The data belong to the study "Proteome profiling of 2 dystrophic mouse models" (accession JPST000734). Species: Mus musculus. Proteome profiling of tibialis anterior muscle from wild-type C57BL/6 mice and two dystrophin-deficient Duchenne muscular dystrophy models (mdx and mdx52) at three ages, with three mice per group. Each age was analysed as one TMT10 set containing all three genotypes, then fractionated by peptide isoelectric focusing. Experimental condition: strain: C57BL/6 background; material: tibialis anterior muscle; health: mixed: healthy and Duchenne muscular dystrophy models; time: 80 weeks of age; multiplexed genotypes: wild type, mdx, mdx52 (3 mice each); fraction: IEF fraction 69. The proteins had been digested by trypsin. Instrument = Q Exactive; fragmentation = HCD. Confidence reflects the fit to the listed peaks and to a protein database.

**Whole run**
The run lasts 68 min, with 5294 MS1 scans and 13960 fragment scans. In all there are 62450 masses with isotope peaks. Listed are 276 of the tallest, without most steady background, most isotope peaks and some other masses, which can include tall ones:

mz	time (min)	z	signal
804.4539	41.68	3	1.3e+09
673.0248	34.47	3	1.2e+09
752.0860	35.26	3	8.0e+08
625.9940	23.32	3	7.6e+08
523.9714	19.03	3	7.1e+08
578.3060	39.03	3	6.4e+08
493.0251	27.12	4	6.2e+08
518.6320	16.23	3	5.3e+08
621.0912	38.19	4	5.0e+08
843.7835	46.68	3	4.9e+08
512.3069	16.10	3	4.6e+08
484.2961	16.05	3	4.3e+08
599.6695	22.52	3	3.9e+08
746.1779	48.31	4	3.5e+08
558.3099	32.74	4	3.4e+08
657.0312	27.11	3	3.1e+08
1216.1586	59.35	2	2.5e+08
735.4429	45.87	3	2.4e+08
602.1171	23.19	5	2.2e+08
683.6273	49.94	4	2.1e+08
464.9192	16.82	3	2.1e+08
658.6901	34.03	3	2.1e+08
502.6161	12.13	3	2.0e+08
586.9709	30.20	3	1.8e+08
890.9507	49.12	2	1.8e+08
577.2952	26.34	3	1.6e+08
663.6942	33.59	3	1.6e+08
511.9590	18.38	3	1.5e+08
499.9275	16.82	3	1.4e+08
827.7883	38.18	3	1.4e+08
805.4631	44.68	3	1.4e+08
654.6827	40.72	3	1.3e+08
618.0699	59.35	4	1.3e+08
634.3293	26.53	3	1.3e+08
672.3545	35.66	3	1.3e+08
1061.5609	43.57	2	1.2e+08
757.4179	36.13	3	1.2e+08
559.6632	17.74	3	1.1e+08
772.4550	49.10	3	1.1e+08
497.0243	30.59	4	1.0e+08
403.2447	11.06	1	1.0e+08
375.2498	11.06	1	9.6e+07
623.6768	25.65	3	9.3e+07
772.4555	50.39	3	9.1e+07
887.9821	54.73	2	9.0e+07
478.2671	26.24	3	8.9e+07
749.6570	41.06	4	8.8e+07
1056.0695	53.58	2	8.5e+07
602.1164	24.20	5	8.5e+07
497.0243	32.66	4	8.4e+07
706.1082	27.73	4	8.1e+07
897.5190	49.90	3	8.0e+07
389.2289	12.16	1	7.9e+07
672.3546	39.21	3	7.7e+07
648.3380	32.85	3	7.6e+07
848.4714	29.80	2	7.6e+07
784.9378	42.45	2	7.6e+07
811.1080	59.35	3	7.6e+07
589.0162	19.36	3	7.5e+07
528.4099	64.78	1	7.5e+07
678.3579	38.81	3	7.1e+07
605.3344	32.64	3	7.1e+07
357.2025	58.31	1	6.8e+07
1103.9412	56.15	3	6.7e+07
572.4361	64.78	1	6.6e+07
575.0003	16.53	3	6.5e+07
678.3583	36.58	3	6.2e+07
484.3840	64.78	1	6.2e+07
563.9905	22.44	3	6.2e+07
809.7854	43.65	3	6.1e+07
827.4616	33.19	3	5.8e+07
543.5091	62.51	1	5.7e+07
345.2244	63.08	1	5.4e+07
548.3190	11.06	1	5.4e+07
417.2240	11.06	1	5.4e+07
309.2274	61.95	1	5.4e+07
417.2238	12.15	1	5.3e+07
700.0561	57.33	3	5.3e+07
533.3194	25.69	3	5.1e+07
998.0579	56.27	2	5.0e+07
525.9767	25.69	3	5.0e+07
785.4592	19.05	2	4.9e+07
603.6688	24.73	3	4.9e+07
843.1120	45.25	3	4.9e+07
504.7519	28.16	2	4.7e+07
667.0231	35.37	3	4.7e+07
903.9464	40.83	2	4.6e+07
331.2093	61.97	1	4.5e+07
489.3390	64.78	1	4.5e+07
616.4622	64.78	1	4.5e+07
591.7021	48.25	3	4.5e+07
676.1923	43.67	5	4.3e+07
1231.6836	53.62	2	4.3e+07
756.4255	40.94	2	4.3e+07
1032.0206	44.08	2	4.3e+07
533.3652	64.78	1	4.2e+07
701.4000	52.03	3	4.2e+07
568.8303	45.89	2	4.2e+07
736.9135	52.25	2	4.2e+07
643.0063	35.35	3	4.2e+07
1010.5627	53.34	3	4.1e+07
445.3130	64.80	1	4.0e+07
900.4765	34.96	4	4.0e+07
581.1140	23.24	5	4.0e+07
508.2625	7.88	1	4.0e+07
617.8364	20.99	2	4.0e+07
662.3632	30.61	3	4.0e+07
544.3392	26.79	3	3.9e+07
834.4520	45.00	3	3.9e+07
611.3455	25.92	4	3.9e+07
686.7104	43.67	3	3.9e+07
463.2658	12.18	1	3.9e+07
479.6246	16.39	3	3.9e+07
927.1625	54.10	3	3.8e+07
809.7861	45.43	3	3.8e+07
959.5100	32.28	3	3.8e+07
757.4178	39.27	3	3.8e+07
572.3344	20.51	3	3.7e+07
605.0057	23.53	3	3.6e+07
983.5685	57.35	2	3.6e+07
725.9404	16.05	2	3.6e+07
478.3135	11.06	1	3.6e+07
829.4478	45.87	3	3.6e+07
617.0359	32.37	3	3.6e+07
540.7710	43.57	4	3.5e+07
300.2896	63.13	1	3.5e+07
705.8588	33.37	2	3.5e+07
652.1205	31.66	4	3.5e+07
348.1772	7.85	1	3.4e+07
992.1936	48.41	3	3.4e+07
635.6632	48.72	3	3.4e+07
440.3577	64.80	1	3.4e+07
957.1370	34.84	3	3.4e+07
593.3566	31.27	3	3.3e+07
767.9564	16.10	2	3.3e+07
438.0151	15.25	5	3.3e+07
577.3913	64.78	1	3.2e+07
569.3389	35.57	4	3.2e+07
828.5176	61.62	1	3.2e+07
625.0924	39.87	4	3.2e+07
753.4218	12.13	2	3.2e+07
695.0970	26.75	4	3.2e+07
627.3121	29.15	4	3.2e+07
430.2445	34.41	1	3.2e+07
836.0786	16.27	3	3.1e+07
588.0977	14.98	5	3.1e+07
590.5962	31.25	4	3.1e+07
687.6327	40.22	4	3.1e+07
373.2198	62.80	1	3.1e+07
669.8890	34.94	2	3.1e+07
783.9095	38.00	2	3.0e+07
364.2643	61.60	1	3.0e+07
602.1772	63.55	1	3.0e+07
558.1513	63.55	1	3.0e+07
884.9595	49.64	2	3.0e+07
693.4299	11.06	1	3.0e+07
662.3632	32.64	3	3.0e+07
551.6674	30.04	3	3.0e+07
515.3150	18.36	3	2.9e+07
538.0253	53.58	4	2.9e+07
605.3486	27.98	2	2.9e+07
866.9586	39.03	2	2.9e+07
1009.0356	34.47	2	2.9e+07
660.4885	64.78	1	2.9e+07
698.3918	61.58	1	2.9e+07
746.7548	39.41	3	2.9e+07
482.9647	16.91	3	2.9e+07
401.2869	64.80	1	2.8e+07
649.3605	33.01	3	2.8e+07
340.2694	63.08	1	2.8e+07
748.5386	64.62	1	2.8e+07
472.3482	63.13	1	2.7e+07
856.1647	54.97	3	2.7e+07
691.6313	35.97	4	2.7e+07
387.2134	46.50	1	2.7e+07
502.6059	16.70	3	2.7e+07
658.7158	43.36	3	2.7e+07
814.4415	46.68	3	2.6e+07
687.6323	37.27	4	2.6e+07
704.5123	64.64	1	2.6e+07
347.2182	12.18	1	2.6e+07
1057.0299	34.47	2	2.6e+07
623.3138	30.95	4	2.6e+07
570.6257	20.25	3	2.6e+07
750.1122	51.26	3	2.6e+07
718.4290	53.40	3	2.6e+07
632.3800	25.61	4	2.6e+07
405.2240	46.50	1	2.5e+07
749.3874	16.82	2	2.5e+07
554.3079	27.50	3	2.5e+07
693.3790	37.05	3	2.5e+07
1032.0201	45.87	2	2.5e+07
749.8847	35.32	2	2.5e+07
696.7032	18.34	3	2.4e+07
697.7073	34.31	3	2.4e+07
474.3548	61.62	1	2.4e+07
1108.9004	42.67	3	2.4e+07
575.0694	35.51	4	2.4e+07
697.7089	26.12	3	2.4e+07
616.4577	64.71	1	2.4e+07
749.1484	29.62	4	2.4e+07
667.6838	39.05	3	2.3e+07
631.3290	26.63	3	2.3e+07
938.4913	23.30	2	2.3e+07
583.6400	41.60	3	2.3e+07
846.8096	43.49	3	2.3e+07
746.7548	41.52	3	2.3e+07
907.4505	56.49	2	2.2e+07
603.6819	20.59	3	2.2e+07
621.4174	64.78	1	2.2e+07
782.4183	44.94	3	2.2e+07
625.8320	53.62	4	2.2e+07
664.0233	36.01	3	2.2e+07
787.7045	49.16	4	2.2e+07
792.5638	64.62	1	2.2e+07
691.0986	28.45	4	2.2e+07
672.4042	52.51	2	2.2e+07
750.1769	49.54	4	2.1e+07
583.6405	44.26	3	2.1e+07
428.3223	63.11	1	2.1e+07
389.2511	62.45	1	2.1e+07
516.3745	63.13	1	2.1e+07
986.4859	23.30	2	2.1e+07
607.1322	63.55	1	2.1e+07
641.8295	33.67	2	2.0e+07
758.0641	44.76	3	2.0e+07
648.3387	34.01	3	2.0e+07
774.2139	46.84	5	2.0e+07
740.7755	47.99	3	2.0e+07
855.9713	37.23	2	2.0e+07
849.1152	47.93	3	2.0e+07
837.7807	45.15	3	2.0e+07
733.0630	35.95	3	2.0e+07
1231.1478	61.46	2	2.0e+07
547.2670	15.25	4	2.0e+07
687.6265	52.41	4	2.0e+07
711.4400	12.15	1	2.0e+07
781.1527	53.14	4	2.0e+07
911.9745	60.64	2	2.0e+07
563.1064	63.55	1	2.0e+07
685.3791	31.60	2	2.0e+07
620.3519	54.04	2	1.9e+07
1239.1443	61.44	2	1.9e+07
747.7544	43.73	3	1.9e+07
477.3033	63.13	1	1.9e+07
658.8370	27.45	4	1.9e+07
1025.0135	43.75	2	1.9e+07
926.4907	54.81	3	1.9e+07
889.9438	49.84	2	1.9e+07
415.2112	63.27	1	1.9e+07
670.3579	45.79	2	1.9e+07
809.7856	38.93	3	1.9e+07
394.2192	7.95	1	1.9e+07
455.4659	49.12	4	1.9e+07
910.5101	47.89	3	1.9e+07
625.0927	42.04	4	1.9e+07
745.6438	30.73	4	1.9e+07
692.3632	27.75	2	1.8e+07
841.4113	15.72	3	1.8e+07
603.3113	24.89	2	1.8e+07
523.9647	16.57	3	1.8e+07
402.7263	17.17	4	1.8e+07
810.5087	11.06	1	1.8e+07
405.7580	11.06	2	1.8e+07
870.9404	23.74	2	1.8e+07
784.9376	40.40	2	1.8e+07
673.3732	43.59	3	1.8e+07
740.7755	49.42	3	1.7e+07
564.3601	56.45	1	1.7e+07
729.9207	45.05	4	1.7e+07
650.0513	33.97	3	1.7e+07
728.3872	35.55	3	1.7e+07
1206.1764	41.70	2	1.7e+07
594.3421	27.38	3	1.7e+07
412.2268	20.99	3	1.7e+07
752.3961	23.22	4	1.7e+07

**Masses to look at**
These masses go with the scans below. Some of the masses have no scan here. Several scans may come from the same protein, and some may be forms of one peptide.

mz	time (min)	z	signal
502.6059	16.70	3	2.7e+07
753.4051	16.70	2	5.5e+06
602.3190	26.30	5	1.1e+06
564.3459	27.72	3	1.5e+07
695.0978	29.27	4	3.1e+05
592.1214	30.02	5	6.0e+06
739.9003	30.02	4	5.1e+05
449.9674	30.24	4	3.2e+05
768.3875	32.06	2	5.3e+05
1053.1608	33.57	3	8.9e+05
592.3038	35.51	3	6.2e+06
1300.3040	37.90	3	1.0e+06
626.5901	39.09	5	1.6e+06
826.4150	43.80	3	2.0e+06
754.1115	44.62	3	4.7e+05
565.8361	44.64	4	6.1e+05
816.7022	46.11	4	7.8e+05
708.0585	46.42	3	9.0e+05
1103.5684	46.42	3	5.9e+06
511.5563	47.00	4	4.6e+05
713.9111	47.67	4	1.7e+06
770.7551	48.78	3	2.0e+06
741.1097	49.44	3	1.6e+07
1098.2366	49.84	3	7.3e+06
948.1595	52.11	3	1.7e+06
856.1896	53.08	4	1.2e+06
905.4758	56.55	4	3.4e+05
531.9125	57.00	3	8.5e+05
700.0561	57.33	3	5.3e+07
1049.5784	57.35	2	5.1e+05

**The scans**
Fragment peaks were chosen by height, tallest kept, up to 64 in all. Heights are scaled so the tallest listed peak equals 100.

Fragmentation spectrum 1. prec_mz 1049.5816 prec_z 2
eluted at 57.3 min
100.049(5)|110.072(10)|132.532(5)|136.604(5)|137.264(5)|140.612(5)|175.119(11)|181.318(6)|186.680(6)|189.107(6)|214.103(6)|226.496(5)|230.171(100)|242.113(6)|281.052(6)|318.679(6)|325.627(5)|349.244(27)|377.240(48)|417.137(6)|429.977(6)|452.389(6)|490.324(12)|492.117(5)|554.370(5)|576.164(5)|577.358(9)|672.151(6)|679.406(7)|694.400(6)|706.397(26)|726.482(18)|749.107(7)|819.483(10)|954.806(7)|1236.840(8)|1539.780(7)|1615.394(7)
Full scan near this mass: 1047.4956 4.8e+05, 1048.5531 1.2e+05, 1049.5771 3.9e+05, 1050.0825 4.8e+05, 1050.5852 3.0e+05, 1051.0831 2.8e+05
Sequences that fit:
1) [+229.1629]-FLSELAQLEENVHLAR (very likely)
Peak labels: 110.072 immonium H; 175.119 y_1; 230.171 tag ion; 349.244 a_1; 377.240 b_1; 490.324 b_2; 577.358 b_3; 706.397 b_4; 819.483 b_5

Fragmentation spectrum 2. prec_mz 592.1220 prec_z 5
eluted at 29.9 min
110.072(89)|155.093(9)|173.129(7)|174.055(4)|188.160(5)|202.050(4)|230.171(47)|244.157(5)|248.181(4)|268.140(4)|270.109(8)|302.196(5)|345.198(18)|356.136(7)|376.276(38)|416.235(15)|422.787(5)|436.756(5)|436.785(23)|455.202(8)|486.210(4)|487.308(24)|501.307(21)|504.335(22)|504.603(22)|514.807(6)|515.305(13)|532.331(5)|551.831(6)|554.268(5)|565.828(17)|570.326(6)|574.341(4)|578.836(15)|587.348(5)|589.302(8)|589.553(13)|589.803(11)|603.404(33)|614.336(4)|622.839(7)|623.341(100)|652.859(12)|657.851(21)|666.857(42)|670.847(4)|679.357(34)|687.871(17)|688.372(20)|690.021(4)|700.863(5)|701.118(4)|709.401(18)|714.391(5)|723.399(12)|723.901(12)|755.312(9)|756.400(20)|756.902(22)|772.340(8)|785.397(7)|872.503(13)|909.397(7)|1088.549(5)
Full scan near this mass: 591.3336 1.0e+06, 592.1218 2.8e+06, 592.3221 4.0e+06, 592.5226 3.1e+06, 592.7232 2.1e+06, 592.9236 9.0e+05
Sequences that fit:
1) [+229.1629]-DAVK[+229.1629]EEDSLHW[+31.9898]QRPGDVQK[+229.1629] (very likely)
Peak labels: 110.072 immonium H; 230.171 tag ion; 244.157 y_2-NH3++; 270.109 int(PGD); 345.198 b_1; 356.136 int(HW[+31.9898]); 376.276 y_1; 416.235 b_2; 436.756 y_6++; 436.785 b_4++; 487.308 a_3; 501.307 b_5++; 504.335 y_2; 504.603 y_10+++; 514.807 y_7++; 515.305 b_3; 565.828 b_6++; 570.326 y_8-NH3++; 578.836 y_8++; 603.404 y_3; 614.336 b_7-H2O++; 623.341 b_7++; 657.851 b_8-H2O++; 666.857 b_8++; 679.357 y_9-NH3++; 687.871 y_9++; 688.372 y_9++ 13C; 714.391 b_9-H2O++; 723.399 b_9++; 723.901 b_9++ 13C; 756.400 y_10++; 756.902 y_10++ 13C; 785.397 b_16+++; 872.503 y_6

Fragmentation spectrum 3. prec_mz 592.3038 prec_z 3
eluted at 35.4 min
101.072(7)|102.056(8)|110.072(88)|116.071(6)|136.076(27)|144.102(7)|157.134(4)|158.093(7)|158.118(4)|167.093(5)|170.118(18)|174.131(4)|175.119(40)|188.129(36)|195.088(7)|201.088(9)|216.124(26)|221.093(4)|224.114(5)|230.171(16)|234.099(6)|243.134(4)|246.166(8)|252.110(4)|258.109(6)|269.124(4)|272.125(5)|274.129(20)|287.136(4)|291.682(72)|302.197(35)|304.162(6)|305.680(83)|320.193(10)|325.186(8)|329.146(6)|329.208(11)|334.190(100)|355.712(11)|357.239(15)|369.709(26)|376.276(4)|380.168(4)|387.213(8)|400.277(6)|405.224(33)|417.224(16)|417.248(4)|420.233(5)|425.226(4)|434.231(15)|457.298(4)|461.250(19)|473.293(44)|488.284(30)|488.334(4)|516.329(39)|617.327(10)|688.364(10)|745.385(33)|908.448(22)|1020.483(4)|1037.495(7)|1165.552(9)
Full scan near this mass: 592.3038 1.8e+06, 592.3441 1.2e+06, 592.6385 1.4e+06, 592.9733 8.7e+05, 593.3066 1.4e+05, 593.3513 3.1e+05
Sequences that fit:
1) [+229.1629]-IGGH[+15.9949]GAEYGAEALER (likely)
Peak labels: 102.056 immonium E; 110.072 immonium H; 136.076 immonium Y; 158.093 y_1-NH3; 175.119 y_1; 201.088 int(AE); 221.093 int(YG); 230.171 tag ion; 243.134 int(LE); 258.109 int(GAE); 272.125 int(AEA); 287.136 y_2-NH3; 304.162 y_2; 305.680 b_4++; 325.186 b_5-H2O++; 329.146 int(GAEA); 334.190 b_5++; 369.709 b_6++; 400.277 b_2; 417.248 y_3; 425.226 b_7-H2O++; 434.231 b_7++; 457.298 b_3; 488.284 y_4; 617.327 y_5; 688.364 y_6; 745.385 y_7; 908.448 y_8; 1037.495 y_9; 1165.552 y_11

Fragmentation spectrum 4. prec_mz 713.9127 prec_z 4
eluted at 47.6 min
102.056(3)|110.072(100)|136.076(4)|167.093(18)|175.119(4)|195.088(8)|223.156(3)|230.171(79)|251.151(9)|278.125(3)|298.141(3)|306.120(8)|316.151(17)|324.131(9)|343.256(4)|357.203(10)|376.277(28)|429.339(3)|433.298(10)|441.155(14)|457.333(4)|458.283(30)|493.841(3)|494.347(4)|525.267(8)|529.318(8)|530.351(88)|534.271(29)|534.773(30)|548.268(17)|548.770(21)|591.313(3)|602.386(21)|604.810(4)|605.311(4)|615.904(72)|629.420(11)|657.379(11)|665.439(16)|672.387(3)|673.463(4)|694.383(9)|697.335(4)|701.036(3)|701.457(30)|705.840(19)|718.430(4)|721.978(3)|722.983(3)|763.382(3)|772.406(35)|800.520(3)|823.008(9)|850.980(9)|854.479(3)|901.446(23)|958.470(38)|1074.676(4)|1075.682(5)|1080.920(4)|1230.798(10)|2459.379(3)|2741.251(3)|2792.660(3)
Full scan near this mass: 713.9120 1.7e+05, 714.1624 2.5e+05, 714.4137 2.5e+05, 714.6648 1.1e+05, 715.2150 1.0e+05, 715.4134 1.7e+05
Sequences that fit:
1) [+229.1629]-K[+100.0160]AQDEGHLSDIVPFK[+229.1629]VPGK[+229.1629] (very likely)
Peak labels: 102.056 immonium E; 110.072 immonium H; 167.093 int(GH-CO); 195.088 int(GH); 223.156 int(HL-CO); 230.171 tag ion; 251.151 int(HL); 298.141 int(LSD-H2O); 306.120 int(EGH-H2O); 316.151 int(LSD); 324.131 int(EGH); 376.277 y_1; 429.339 int(K[+229.1629]V-CO); 433.298 y_2; 457.333 int(K[+229.1629]V); 458.283 b_1; 493.841 y_5++; 529.318 b_2; 530.351 y_3; 548.268 b_7++; 548.770 b_7++ 13C; 602.386 int(PFK[+229.1629]); 604.810 b_8++; 605.311 b_8++ 13C; 615.904 y_7++; 629.420 y_4; 657.379 b_3; 665.439 y_8++; 701.457 int(VPFK[+229.1629]); 705.840 b_10++; 721.978 y_9++; 772.406 b_4; 823.008 y_11++; 901.446 b_5; 958.470 b_6; 1230.798 y_7

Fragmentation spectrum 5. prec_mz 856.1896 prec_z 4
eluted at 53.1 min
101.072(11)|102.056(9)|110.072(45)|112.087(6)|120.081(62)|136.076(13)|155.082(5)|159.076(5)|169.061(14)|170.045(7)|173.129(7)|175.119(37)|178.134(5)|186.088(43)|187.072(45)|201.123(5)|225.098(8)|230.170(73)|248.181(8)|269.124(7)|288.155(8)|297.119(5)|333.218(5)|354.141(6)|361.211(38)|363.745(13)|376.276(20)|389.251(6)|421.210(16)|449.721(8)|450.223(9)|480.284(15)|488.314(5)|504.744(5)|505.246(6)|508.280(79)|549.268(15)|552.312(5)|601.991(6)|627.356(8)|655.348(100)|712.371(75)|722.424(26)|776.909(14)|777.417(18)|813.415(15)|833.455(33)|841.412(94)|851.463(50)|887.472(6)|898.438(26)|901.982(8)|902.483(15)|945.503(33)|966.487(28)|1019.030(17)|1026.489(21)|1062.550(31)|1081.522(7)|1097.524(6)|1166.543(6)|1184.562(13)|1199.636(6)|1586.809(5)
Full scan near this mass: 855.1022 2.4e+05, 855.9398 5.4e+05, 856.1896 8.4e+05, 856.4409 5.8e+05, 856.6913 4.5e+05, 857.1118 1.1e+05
Sequences that fit:
1) [+229.1629]-MFFGEGQASLSFSHLNK[+229.1629]DDEGLYTLR picked at isotope +1 (near certain)
Peak labels: 101.072 immonium Q; 102.056 immonium E; 110.072 immonium H; 112.087 immonium R-NH3; 120.081 immonium F; 136.076 immonium Y; 159.076 int(AS); 169.061 int(GE-H2O); 173.129 int(SL-CO); 175.119 y_1; 186.088 int(GQ); 187.072 int(GE); 201.123 int(SL); 225.098 int(SH); 230.170 tag ion; 288.155 int(SLS); 333.218 a_1; 361.211 b_1; 389.251 y_3; 480.284 a_2; 508.280 b_2; 552.312 y_4; 627.356 a_3; 655.348 b_3; 712.371 b_4; 722.424 y_6; 776.909 y_11++; 777.417 y_11++ 13C; 813.415 a_5; 833.455 y_12++; 841.412 b_5; 851.463 y_7; 898.438 b_6; 901.982 y_13++; 902.483 y_13++ 13C; 945.503 y_14++; 966.487 y_8; 1019.030 y_15++; 1026.489 b_7; 1062.550 y_16++; 1081.522 y_9; 1097.524 b_8; 1166.543 b_9-H2O; 1184.562 b_9

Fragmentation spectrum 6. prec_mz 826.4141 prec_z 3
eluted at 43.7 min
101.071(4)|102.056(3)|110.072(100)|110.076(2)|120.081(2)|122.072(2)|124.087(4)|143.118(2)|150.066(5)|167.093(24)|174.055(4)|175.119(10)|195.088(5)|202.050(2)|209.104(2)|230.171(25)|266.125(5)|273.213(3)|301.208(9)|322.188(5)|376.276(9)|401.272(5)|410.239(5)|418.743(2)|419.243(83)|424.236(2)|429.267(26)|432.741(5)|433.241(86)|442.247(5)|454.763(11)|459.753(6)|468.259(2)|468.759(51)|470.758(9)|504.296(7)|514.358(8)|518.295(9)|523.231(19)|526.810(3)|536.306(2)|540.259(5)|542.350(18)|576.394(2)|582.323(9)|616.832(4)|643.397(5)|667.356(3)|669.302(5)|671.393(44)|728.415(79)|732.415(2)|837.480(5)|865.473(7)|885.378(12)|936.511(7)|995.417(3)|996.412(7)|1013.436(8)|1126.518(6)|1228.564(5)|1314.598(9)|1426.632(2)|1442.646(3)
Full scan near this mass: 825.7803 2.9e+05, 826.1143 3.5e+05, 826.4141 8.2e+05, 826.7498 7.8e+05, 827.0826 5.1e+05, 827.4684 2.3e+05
Sequences that fit:
1) [+229.1629]-AQLEGHAVQSTLQSEEW[+31.9898]FR (very likely)
Peak labels: 101.071 immonium Q; 102.056 immonium E; 110.072 immonium H; 120.081 immonium F; 167.093 int(GH-CO); 175.119 y_1; 195.088 int(GH); 209.104 int(HA); 230.171 tag ion; 266.125 int(GHA); 273.213 a_1; 301.208 b_1; 322.188 y_2; 401.272 a_2; 424.236 b_6-H2O++; 429.267 b_2; 433.241 b_6++; 459.753 b_7-H2O++; 468.759 b_7++; 514.358 a_3; 518.295 b_8++; 523.231 y_3-NH3; 540.259 y_3; 542.350 b_3; 582.323 b_9++; 616.832 b_10-H2O++; 643.397 a_4; 667.356 b_11-H2O++; 669.302 y_4; 671.393 b_4; 728.415 b_5; 837.480 a_6; 865.473 b_6; 885.378 y_6; 936.511 b_7; 995.417 y_7-H2O; 996.412 y_7-NH3; 1013.436 y_7; 1126.518 y_8; 1314.598 y_10; 1442.646 y_11

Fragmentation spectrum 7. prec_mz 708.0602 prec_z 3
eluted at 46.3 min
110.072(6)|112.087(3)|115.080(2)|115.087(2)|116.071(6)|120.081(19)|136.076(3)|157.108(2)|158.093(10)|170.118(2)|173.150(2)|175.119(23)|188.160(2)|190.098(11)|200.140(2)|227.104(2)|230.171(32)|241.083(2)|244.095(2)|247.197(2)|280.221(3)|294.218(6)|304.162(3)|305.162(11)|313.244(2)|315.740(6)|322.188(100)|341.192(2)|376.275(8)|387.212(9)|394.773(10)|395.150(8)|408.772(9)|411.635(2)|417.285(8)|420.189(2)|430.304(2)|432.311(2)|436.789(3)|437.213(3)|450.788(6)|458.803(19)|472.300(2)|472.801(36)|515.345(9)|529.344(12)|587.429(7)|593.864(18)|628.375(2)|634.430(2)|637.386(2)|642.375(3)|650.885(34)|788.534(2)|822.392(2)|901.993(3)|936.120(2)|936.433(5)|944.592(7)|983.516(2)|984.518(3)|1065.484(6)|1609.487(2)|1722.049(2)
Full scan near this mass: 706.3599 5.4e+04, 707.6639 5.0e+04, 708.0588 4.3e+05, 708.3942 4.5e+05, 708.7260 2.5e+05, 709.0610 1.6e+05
Sequences that fit: no reliable match

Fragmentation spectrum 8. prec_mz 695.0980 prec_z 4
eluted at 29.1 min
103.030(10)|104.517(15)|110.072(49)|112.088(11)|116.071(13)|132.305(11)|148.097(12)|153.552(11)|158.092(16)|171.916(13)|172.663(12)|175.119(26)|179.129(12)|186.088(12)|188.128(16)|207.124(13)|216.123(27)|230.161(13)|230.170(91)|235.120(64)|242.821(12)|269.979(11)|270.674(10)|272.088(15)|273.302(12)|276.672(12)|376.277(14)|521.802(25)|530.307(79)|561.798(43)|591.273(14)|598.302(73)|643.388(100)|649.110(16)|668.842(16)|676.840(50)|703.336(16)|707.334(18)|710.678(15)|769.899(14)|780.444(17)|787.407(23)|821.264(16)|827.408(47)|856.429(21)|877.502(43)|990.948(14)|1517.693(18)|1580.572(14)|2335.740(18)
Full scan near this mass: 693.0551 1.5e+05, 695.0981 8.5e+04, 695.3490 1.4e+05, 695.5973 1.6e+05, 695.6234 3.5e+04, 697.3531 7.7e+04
Sequences that fit:
1) [+229.1629]-QM[+31.9898]EK[+229.1629]DETVSDC[+57.0215]SPHIANIGR (toss-up)
Peak labels: 110.072 immonium H; 112.088 immonium R-NH3; 158.092 y_1-NH3; 175.119 y_1; 186.088 int(AN); 207.124 int(PH-CO); 230.170 tag ion; 235.120 int(PH); 530.307 y_5; 561.798 b_5++; 643.388 y_6; 676.840 b_7++; 769.899 b_9++; 780.444 y_7; 827.408 b_10++; 877.502 y_8; 990.948 b_13-NH3++

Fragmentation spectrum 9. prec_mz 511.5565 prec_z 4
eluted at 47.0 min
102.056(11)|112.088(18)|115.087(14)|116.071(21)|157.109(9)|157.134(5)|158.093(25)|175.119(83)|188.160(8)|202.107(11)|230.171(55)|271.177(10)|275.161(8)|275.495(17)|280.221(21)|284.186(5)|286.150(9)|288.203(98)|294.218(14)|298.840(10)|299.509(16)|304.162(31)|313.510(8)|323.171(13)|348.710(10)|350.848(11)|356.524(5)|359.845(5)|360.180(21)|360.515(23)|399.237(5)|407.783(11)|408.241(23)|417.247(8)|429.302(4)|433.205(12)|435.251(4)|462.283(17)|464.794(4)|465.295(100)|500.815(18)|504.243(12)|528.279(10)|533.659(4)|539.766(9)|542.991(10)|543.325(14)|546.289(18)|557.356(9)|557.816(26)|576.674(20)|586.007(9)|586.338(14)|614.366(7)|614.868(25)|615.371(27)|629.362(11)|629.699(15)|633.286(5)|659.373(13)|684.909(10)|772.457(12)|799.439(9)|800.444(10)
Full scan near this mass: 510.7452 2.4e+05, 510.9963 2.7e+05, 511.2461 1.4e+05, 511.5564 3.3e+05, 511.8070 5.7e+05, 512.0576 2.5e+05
Sequences that fit:
1) [+229.1629]-K[+229.1629]LNDALDRLEELR (near certain)
Peak labels: 102.056 immonium E; 112.088 immonium R-NH3; 157.109 y_1-H2O; 158.093 y_1-NH3; 175.119 y_1; 230.171 tag ion; 271.177 y_2-NH3; 288.203 y_2; 294.218 b_1++; 399.237 y_3-H2O; 407.783 b_3++; 408.241 y_6++; 417.247 y_3; 462.283 b_8+++; 465.295 b_4++; 500.815 b_5++; 528.279 y_4-H2O; 542.991 b_10+++; 543.325 b_10+++ 13C; 546.289 y_4; 557.356 b_6++; 557.816 y_9++; 586.007 b_11+++; 586.338 b_11+++ 13C; 614.868 b_7++; 615.371 b_7++ 13C; 659.373 y_5

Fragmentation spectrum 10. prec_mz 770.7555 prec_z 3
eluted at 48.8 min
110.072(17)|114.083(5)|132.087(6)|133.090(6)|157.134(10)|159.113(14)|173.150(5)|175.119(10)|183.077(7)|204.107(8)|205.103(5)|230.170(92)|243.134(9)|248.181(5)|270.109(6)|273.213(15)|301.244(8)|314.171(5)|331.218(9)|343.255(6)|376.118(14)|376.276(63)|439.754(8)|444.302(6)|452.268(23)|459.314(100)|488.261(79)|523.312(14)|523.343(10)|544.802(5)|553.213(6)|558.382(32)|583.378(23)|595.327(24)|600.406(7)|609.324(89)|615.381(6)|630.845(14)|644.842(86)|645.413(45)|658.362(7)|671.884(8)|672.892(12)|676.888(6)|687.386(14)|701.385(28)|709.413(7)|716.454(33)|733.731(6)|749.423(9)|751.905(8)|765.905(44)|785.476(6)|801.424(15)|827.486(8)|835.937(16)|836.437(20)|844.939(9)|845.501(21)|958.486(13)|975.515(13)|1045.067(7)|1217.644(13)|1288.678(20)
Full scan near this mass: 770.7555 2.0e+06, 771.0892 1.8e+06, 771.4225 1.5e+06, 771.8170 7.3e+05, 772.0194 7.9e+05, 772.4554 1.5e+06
Sequences that fit:
1) [+229.1629]-TIRPM[+31.9898]DIEAIEASVM[+15.9949]K[+229.1629] (very likely)
Peak labels: 230.170 tag ion; 243.134 int(IE); 314.171 int(IEA); 331.218 b_1; 376.118 int(PM[+31.9898]D); 376.276 y_1; 444.302 b_2; 459.314 y_2-CH4SO; 488.261 b_6++; 523.312 y_2; 544.802 b_7++; 558.382 y_3-CH4SO; 583.378 b_3-NH3; 600.406 b_3; 609.324 b_8++; 644.842 b_9++; 645.413 y_4-CH4SO; 701.385 b_10++; 709.413 y_4; 716.454 y_5-CH4SO; 749.423 p-CH4SO+++; 765.905 b_11++; 801.424 b_12++; 835.937 b_13-H2O++; 836.437 b_13-H2O++ 13C; 844.939 b_13++; 958.486 b_6-NH3; 975.515 b_6; 1217.644 b_8; 1288.678 b_9

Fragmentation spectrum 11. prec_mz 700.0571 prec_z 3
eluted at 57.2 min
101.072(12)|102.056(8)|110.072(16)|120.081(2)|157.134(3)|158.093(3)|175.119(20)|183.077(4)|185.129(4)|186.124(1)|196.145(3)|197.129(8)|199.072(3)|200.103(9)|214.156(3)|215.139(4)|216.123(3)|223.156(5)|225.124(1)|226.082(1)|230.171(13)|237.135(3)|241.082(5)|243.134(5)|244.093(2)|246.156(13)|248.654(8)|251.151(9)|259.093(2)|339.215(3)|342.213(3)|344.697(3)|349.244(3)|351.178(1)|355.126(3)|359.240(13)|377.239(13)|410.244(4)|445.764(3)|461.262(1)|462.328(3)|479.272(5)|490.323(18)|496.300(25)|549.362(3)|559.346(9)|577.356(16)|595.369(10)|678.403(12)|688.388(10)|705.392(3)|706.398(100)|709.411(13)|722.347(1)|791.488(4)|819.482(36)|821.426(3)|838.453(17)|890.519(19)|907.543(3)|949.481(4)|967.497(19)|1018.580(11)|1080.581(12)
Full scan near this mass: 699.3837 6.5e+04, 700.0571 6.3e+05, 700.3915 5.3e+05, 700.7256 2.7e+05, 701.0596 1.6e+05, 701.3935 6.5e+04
Same neutral mass as scan 1, at another charge and at about the same time. Recurring here: scan 1's b_1, b_2, b_3, b_4, b_5 and y_1.
Sequences that fit:
1) [+229.1629]-FLSELAQLEENVHLAR (near certain)
Peak labels: 101.072 immonium Q; 102.056 immonium E; 110.072 immonium H; 120.081 immonium F; 157.134 int(LA-CO); 158.093 y_1-NH3; 175.119 y_1; 185.129 int(LA); 200.103 int(AQ); 215.139 int(EL-CO); 223.156 int(HL-CO); 225.124 int(EL-H2O); 226.082 int(EN-H2O); 230.171 tag ion; 237.135 int(VH); 241.082 int(EE-H2O); 243.134 int(EL); 244.093 int(EN); 246.156 y_2; 248.654 y_4++; 251.151 int(HL); 259.093 int(EE); 342.213 y_3-NH3; 349.244 a_1; 351.178 int(NVH); 359.240 y_3; 377.239 b_1; 462.328 a_2; 479.272 y_4-NH3; 490.323 b_2; 496.300 y_4; 549.362 a_3; 559.346 b_3-H2O; 577.356 b_3; 595.369 y_5; 678.403 a_4; 688.388 b_4-H2O; 706.398 b_4; 709.411 y_6; 791.488 a_5; 819.482 b_5; 821.426 y_7-NH3; 838.453 y_7; 890.519 b_6; 949.481 y_8-H2O; 967.497 y_8; 1018.580 b_7; 1080.581 y_9

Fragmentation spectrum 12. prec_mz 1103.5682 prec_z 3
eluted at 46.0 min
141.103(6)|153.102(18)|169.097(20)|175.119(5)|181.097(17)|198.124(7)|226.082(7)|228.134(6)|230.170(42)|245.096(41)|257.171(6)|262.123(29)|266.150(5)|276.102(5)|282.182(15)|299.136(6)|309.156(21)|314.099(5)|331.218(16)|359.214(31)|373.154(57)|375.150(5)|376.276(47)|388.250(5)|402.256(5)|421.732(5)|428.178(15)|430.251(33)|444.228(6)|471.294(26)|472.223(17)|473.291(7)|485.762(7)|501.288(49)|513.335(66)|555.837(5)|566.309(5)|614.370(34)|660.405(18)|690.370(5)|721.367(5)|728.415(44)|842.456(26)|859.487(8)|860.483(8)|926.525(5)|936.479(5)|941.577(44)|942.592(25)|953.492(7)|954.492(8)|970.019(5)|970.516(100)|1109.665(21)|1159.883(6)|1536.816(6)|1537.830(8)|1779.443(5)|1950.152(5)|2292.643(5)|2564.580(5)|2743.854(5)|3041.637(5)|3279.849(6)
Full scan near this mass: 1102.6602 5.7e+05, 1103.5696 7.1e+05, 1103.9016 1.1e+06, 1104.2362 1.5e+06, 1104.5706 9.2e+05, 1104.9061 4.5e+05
Sequences that fit:
1) [+229.1629]-EAALNNQPM[+15.9949]QVMAEPSNEPAPALFHK[+229.1629] (very likely)
2) [+229.1629]-EAALNNQPMQVM[+15.9949]AEPSNEPAPALFHK[+229.1629] (long shot)
Too few site-determining ions to place the modification firmly.
Peak labels, taking the likeliest candidate: 141.103 int(PA-CO); 169.097 int(PA); 228.134 int(LN); 230.170 tag ion; 245.096 int(PM[+15.9949]); 257.171 y_2++; 266.150 int(PAP); 276.102 int(M[+15.9949]Q); 282.182 int(PAL); 299.136 int(PSN); 331.218 a_1; 359.214 b_1; 373.154 int(QPM[+15.9949]); 376.276 y_1; 402.256 a_2; 428.178 int(EPSN); 430.251 b_2; 471.294 y_6++; 472.223 int(PM[+15.9949]QV); 473.291 a_3; 501.288 b_3; 513.335 y_2; 566.309 int(PALFH); 614.370 b_4; 660.405 y_3; 728.415 b_5; 842.456 b_6; 941.577 y_6; 953.492 b_7-NH3; 954.492 b_7-NH3 13C; 970.516 b_7; 1109.665 y_8

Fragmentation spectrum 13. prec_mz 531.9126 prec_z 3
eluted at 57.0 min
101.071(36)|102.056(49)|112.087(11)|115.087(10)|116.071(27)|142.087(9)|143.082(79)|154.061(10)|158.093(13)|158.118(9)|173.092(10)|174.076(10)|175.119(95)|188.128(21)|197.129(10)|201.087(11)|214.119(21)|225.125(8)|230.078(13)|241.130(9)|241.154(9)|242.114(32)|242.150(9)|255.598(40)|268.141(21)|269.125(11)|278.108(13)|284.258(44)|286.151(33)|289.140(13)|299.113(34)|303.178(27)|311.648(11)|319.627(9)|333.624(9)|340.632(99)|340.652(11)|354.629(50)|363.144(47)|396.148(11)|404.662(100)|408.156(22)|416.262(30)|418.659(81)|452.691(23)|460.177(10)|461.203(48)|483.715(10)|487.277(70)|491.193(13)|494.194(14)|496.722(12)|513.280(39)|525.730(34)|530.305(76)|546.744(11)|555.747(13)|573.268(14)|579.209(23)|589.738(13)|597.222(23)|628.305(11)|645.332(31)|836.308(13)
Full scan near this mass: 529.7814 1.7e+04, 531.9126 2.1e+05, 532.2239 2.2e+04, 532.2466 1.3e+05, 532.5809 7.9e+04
Sequences that fit:
1) [+42.0106]-M[+15.9949]GNSSATEDGGLLAGR (toss-up)
Peak labels: 102.056 immonium E; 112.087 immonium R-NH3; 158.093 y_1-NH3; 175.119 y_1; 286.151 y_3-NH3; 303.178 y_3; 416.262 y_4; 836.308 b_8

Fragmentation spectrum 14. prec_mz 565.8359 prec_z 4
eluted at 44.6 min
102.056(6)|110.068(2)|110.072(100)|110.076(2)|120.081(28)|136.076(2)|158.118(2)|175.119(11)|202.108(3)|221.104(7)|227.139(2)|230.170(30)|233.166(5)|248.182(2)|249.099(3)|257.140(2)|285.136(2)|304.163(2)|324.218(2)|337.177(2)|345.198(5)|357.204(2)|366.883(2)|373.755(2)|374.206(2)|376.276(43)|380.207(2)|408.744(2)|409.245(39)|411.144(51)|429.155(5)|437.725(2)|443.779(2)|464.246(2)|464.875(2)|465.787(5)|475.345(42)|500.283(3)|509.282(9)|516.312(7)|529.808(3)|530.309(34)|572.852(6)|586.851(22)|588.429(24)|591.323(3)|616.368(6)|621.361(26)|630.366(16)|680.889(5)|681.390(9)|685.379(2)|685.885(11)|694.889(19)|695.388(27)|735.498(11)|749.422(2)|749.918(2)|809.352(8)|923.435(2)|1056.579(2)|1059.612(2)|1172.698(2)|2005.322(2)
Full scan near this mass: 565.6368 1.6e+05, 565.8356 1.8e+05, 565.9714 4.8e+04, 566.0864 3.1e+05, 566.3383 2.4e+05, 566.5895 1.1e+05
Sequences that fit:
1) [+229.1629]-DK[+229.1629]DIELSEHFLVK[+229.1629] (near certain)
Peak labels: 102.056 immonium E; 110.072 immonium H; 120.081 immonium F; 230.170 tag ion; 257.140 int(HF-CO); 285.136 int(HF); 345.198 b_1; 376.276 y_1; 409.245 b_3++; 465.787 b_4++; 475.345 y_2; 509.282 b_9+++; 530.309 b_5++; 586.851 b_6++; 588.429 y_3; 621.361 b_7-H2O++; 630.366 b_7++; 685.885 b_8-H2O++; 694.889 b_8++; 695.388 b_8++ 13C; 735.498 y_4; 1059.612 b_5; 1172.698 b_6

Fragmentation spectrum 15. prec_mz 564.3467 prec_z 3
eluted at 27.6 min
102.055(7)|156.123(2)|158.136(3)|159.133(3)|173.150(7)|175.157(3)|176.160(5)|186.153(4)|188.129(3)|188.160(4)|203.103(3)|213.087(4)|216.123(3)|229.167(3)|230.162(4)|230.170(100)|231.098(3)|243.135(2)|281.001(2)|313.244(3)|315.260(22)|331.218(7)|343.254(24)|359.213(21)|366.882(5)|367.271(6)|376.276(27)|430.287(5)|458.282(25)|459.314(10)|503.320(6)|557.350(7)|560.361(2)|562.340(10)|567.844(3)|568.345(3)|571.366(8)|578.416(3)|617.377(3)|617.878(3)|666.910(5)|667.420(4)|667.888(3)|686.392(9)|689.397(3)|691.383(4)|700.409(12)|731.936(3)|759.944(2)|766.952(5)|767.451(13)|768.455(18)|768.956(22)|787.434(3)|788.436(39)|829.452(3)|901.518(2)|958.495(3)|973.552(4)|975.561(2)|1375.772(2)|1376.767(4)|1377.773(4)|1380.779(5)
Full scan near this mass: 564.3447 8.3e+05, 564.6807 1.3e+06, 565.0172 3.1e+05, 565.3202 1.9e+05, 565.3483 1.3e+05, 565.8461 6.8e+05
Sequences that fit:
1) [+229.1629]-EVVEE[+14.0157]EK[+229.1629]K[+229.1629] (likely)
2) [+229.1629]-EVVE[+14.0157]EEK[+229.1629]K[+229.1629] (long shot)
3) [+229.1629]-EVVEEE[+14.0157]K[+229.1629]K[+229.1629] (long shot)
Too few site-determining ions to place the modification firmly.
Peak labels, taking the likeliest candidate: 102.055 immonium E; 230.170 tag ion; 331.218 a_1; 359.213 b_1; 367.271 y_2++; 376.276 y_1; 430.287 a_2; 458.282 b_2; 503.320 y_4++; 557.350 b_3; 567.844 y_5++; 568.345 y_5++ 13C; 617.377 y_6++; 617.878 y_6++ 13C; 666.910 y_7++; 686.392 b_4; 829.452 b_5; 958.495 b_6

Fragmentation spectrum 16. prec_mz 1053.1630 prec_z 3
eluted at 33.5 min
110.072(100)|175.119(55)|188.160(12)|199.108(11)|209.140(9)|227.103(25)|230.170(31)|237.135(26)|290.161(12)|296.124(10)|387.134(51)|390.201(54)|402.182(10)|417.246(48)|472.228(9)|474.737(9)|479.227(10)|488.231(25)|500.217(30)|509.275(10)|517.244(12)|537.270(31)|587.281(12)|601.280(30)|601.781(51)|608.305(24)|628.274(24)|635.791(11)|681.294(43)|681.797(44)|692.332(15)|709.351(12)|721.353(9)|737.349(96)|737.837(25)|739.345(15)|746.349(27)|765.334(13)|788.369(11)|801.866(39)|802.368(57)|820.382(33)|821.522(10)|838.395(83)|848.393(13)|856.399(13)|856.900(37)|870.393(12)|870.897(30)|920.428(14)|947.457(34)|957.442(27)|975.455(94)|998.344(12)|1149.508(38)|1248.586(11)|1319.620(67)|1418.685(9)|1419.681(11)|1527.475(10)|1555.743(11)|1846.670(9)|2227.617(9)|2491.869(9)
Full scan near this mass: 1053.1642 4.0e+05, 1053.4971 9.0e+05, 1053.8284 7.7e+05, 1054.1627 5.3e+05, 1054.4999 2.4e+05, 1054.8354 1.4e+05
Sequences that fit:
1) [+229.1629]-C[+57.0215]FAETHPEC[+57.0215]LQHVAVSGSSGQNDLER (toss-up)
2) [+229.1629]-C[+57.0215]FAETHPEC[+57.0215]LQHVAVSSGSGQNDLER (long shot)
These differ by one swap of neighbours.
Peak labels, taking the likeliest candidate: 110.072 immonium H; 175.119 y_1; 199.108 int(PE-CO); 209.140 int(HV-CO); 227.103 int(PE); 230.170 tag ion; 237.135 int(HV); 387.134 int(PEC[+57.0215]); 390.201 b_1; 402.182 int(C[+57.0215]LQ); 417.246 y_3; 479.227 b_6-H2O++; 488.231 b_6++; 500.217 int(PEC[+57.0215]L); 509.275 a_2; 537.270 b_2; 601.280 b_8++; 608.305 b_3; 628.274 int(PEC[+57.0215]LQ); 681.294 b_9++; 681.797 b_9++ 13C; 709.351 a_4; 737.349 b_4; 737.837 b_10++; 765.334 int(PEC[+57.0215]LQH); 801.866 b_11++; 802.368 b_11++ 13C; 820.382 b_5-H2O; 838.395 b_5; 870.393 b_12++; 947.457 a_6; 957.442 b_6-H2O; 975.455 b_6; 1149.508 y_11; 1248.586 y_12; 1319.620 y_13; 1418.685 y_14; 1419.681 y_14 13C; 1555.743 y_15

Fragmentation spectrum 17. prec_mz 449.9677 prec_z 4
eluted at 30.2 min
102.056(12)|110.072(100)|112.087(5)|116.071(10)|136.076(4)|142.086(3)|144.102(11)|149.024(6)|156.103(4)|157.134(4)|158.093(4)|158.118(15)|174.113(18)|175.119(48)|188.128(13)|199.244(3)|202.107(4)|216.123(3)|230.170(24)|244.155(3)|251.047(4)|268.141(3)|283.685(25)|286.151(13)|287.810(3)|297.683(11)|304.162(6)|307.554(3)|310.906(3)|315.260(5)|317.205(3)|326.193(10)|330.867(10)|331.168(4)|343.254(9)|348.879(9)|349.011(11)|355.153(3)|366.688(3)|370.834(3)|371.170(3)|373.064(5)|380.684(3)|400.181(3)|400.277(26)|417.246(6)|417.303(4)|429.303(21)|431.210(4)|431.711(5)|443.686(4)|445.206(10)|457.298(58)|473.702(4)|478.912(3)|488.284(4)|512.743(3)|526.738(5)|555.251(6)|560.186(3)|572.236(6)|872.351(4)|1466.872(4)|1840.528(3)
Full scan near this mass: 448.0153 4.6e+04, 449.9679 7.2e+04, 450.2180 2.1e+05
Sequences that fit:
1) [+229.1629]-IGGHGAEYGAEALER, carrying a calcium ion in place of two protons (+37.947 Da) at an undetermined site (very likely)
Peak labels: 102.056 immonium E; 110.072 immonium H; 112.087 immonium R-NH3; 136.076 immonium Y; 158.093 y_1-NH3; 175.119 y_1; 230.170 tag ion; 286.151 y_2-H2O; 297.683 b_4++; 304.162 y_2; 315.260 a_1; 326.193 b_5++; 343.254 b_1; 400.277 b_2; 417.246 y_3; 429.303 a_3; 445.206 b_7++; 457.298 b_3; 488.284 y_4; 526.738 b_8++; 555.251 b_9++

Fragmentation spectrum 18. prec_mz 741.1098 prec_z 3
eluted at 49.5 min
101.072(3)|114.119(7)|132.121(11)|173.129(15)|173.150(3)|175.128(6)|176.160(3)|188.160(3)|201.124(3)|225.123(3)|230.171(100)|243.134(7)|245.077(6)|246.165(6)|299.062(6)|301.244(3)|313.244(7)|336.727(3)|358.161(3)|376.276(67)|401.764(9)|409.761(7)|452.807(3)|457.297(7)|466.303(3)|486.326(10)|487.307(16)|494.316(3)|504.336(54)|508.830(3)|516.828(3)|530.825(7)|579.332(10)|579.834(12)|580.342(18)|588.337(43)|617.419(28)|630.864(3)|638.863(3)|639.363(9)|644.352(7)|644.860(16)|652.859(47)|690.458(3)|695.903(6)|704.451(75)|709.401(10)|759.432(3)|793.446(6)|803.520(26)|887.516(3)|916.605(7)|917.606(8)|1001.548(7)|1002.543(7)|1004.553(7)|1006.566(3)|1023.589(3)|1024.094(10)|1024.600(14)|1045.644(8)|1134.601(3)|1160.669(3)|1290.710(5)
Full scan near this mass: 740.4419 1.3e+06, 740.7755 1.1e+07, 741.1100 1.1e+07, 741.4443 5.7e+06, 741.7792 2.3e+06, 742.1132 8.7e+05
Sequences that fit: unknown

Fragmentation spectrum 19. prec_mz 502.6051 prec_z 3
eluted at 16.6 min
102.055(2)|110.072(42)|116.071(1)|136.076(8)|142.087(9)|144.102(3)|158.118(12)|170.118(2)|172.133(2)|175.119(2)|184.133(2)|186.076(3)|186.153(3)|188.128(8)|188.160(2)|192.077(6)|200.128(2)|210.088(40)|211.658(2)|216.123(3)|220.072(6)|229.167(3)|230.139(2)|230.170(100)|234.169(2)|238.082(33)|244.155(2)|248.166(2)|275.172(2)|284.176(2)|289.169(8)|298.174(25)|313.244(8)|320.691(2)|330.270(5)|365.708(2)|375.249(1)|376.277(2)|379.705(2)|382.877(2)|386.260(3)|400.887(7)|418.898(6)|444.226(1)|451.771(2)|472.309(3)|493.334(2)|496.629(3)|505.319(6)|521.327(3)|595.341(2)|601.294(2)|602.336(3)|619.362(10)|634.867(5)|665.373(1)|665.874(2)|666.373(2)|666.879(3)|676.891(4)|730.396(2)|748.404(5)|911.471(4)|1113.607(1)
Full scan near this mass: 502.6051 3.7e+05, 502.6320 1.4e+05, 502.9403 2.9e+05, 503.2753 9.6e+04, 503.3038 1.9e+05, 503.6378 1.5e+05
Sequences that fit:
1) [+229.1629]-HK[+100.0160]YENK[+229.1629]E (very likely)
Peak labels: 102.055 immonium E; 110.072 immonium H; 136.076 immonium Y; 230.170 tag ion; 244.155 y_2-H2O++; 289.169 b_2-H2O++; 298.174 b_2++; 379.705 b_3++; 444.226 b_4++; 505.319 y_2; 595.341 b_2; 602.336 y_3-NH3; 619.362 y_3; 730.396 y_4-H2O; 748.404 y_4; 911.471 y_5

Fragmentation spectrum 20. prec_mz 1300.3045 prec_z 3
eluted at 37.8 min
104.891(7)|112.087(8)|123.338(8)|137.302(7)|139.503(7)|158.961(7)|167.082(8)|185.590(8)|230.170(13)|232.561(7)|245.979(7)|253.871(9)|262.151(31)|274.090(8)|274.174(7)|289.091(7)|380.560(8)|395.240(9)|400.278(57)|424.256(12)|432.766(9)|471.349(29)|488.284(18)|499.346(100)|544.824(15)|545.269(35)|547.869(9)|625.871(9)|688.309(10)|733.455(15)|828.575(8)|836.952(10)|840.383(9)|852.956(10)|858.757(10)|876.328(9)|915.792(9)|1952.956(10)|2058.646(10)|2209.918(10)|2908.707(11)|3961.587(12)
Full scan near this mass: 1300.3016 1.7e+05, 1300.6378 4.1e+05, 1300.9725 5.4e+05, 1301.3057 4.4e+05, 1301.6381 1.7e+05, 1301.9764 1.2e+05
Sequences that fit:
1) [+229.1629]-LGVPHNQLGSQTGATTPSAESLGSEASGTSGSSAPGESR (toss-up)
Peak labels: 112.087 immonium R-NH3; 230.170 tag ion; 262.151 y_2; 400.278 b_2; 424.256 b_6++; 471.349 a_3; 488.284 b_7++; 499.346 b_3; 544.824 b_8++; 545.269 y_5; 733.455 b_5; 836.952 b_15-H2O++

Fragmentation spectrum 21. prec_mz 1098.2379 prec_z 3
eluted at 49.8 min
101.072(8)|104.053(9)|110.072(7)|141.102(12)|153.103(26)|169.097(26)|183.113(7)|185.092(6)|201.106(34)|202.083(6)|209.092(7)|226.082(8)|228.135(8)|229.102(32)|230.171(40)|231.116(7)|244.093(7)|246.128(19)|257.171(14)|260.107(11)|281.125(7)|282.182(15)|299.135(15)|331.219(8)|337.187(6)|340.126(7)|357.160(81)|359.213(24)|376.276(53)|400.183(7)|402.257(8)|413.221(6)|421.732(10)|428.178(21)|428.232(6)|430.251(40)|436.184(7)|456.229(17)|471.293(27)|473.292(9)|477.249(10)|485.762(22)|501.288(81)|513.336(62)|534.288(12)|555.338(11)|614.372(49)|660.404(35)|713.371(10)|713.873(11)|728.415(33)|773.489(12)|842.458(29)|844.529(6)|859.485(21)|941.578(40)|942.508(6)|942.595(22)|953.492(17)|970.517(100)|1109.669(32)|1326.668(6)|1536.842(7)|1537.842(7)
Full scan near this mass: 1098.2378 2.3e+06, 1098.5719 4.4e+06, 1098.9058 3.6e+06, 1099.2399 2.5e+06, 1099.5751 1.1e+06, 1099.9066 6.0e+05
Against scan 12, this peptide measures about 15.99 Da lighter. Shared peaks include scan 12's b_7, y_1, y_2, y_2++, y_3, y_6, y_6++ and y_8.
Sequences that fit:
1) [+229.1629]-EAALNNQPMQVMAEPSNEPAPALFHK[+229.1629] (near certain)
Peak labels: 101.072 immonium Q; 104.053 immonium M; 110.072 immonium H; 141.102 int(PA-CO); 169.097 int(PA); 185.092 int(PS); 201.106 int(PM-CO); 202.083 int(SN); 226.082 int(NE-H2O); 228.135 int(LN); 229.102 int(PM); 230.171 tag ion; 231.116 int(VM); 244.093 int(NE); 257.171 y_2++; 260.107 int(MQ); 281.125 int(PSN-H2O); 282.182 int(PAL); 299.135 int(PSN); 331.219 a_1; 337.187 int(PAPA); 357.160 int(QPM); 359.213 b_1; 376.276 y_1; 402.257 a_2; 428.178 int(EPSN); 430.251 b_2; 456.229 int(PMQV); 471.293 y_6++; 473.292 a_3; 501.288 b_3; 513.336 y_2; 555.338 y_8++; 614.372 b_4; 660.404 y_3; 728.415 b_5; 773.489 y_4; 842.458 b_6; 844.529 y_5; 941.578 y_6; 953.492 b_7-NH3; 970.517 b_7; 1109.669 y_8; 1326.668 b_10; 1536.842 y_12; 1537.842 y_12 13C

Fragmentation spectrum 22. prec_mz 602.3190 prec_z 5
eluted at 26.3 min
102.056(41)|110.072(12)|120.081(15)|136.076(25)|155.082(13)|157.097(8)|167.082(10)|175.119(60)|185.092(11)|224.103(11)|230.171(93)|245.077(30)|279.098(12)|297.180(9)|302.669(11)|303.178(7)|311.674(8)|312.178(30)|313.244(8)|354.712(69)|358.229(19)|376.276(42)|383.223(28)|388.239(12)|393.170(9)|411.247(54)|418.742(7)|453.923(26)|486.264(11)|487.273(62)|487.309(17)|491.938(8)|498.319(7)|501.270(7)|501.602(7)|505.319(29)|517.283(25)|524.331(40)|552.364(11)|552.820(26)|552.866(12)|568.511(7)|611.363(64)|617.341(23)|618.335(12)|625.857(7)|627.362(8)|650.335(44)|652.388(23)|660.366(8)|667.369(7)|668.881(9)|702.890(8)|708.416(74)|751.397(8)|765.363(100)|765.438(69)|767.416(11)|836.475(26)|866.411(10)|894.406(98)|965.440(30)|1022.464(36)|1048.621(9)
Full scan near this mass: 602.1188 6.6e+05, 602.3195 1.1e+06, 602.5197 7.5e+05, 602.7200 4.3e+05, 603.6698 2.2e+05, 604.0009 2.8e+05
Sequences that fit:
1) [+229.1629]-FQQMWISK[+229.1629]QEYDEAGPSIVHR (very likely)
Peak labels: 102.056 immonium E; 110.072 immonium H; 120.081 immonium F; 136.076 immonium Y; 175.119 y_1; 230.171 tag ion; 297.180 y_5-H2O++; 312.178 y_2; 354.712 y_6++; 383.223 y_7++; 411.247 y_3; 418.742 y_8++; 524.331 y_4; 611.363 y_5; 708.416 y_6; 765.438 y_7; 836.475 y_8

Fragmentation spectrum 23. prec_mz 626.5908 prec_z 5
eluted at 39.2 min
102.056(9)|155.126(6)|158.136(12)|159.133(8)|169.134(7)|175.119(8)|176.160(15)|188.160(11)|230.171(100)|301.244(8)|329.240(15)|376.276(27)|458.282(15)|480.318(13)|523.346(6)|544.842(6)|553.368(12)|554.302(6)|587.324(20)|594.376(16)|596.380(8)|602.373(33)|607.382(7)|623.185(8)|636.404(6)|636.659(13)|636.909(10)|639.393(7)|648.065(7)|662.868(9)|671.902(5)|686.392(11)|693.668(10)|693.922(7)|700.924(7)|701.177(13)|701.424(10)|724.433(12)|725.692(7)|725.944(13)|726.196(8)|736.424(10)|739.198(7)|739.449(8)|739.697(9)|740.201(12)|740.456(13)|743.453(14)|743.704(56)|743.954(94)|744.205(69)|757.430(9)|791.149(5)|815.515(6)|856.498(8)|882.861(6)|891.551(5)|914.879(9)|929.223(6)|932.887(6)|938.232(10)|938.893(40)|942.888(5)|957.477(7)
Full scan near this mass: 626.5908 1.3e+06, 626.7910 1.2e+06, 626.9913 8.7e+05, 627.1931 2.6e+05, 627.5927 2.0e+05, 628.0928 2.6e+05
Sequences that fit:
1) [+229.1629]-VEEVAVK[+229.1629]EEIK[+229.1629]VEK[+229.1629]PEK[+229.1629] (near certain)
Peak labels: 102.056 immonium E; 230.171 tag ion; 301.244 a_1; 329.240 b_1; 376.276 y_1; 458.282 b_2; 480.318 y_4++; 544.842 y_5++; 553.368 y_8+++; 587.324 b_3; 594.376 y_6++; 596.380 y_9+++; 602.373 y_3; 607.382 b_7++; 623.185 p-NH3^5; 639.393 y_10+++; 648.065 b_11+++; 671.902 b_8++; 686.392 b_4; 736.424 b_9++; 757.430 b_5; 856.498 b_6

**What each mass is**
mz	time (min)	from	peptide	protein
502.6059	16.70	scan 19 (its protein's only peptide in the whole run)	[+229.1629]-HK[+100.0160]YENK[+229.1629]E	Uqcr10 (rests on one peptide)
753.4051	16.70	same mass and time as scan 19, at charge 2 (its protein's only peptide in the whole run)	[+229.1629]-HK[+100.0160]YENK[+229.1629]E	Uqcr10 (rests on one peptide)
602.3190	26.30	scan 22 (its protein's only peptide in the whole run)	[+229.1629]-FQQMWISK[+229.1629]QEYDEAGPSIVHR	Acta2 (or a close relative) (rests on one peptide)
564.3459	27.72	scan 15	[+229.1629]-EVVEE[+14.0157]EK[+229.1629]K[+229.1629] (site uncertain)	Mybpc2
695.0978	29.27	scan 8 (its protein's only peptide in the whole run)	[+229.1629]-QM[+31.9898]EK[+229.1629]DETVSDC[+57.0215]SPHIANIGR (only a guess)	Capzb, if the peptide is right (rests on one peptide)
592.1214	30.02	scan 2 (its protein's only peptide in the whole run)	[+229.1629]-DAVK[+229.1629]EEDSLHW[+31.9898]QRPGDVQK[+229.1629]	Pzp (rests on one peptide)
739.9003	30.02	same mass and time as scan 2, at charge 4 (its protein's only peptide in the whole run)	[+229.1629]-DAVK[+229.1629]EEDSLHW[+31.9898]QRPGDVQK[+229.1629]	Pzp (rests on one peptide)
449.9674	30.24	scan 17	[+229.1629]-IGGHGAEYGAEALER, carrying a calcium ion in place of two protons (+37.947 Da) at an undetermined site	Hba (or a close relative)
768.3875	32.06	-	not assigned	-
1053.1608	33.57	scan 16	[+229.1629]-C[+57.0215]FAETHPEC[+57.0215]LQHVAVSGSSGQNDLER (only a guess)	-
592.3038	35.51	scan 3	[+229.1629]-IGGH[+15.9949]GAEYGAEALER (uncertain)	Hba (or a close relative), if the peptide is right
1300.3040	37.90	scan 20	[+229.1629]-LGVPHNQLGSQTGATTPSAESLGSEASGTSGSSAPGESR (uncertain)	Speg, if the peptide is right
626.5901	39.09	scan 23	[+229.1629]-VEEVAVK[+229.1629]EEIK[+229.1629]VEK[+229.1629]PEK[+229.1629]	Nefm
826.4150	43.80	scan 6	[+229.1629]-AQLEGHAVQSTLQSEEW[+31.9898]FR	Nefh
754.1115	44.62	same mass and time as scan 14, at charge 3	[+229.1629]-DK[+229.1629]DIELSEHFLVK[+229.1629]	Myom2
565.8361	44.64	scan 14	[+229.1629]-DK[+229.1629]DIELSEHFLVK[+229.1629]	Myom2
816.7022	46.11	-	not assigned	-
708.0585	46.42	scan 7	not assigned	-
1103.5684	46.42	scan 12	[+229.1629]-EAALNNQPM[+15.9949]QVMAEPSNEPAPALFHK[+229.1629] (site uncertain)	Smyd1
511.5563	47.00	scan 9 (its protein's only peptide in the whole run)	[+229.1629]-K[+229.1629]LNDALDRLEELR	Dst (rests on one peptide)
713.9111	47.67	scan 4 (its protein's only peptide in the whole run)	[+229.1629]-K[+100.0160]AQDEGHLSDIVPFK[+229.1629]VPGK[+229.1629]	Hadhb (rests on one peptide)
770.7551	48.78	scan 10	[+229.1629]-TIRPM[+31.9898]DIEAIEASVM[+15.9949]K[+229.1629]	Pdhb
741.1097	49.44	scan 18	not assigned	-
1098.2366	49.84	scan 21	[+229.1629]-EAALNNQPMQVMAEPSNEPAPALFHK[+229.1629]	Smyd1
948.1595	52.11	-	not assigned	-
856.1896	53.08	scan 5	[+229.1629]-MFFGEGQASLSFSHLNK[+229.1629]DDEGLYTLR picked at isotope +1	Myom2
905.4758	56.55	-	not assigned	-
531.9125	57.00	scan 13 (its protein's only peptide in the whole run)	[+42.0106]-M[+15.9949]GNSSATEDGGLLAGR (uncertain)	Drd4, if the peptide is right (rests on one peptide)
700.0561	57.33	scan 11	[+229.1629]-FLSELAQLEENVHLAR	Myom2
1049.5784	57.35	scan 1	[+229.1629]-FLSELAQLEENVHLAR	Myom2

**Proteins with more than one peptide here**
- Scans 1, 5, 11 and 14: 3 peptides of Myomesin 2 (Myom2, Q14BI5). These scans cover residues 104-119, 331-356 and 1382-1394 of its 1463 residues.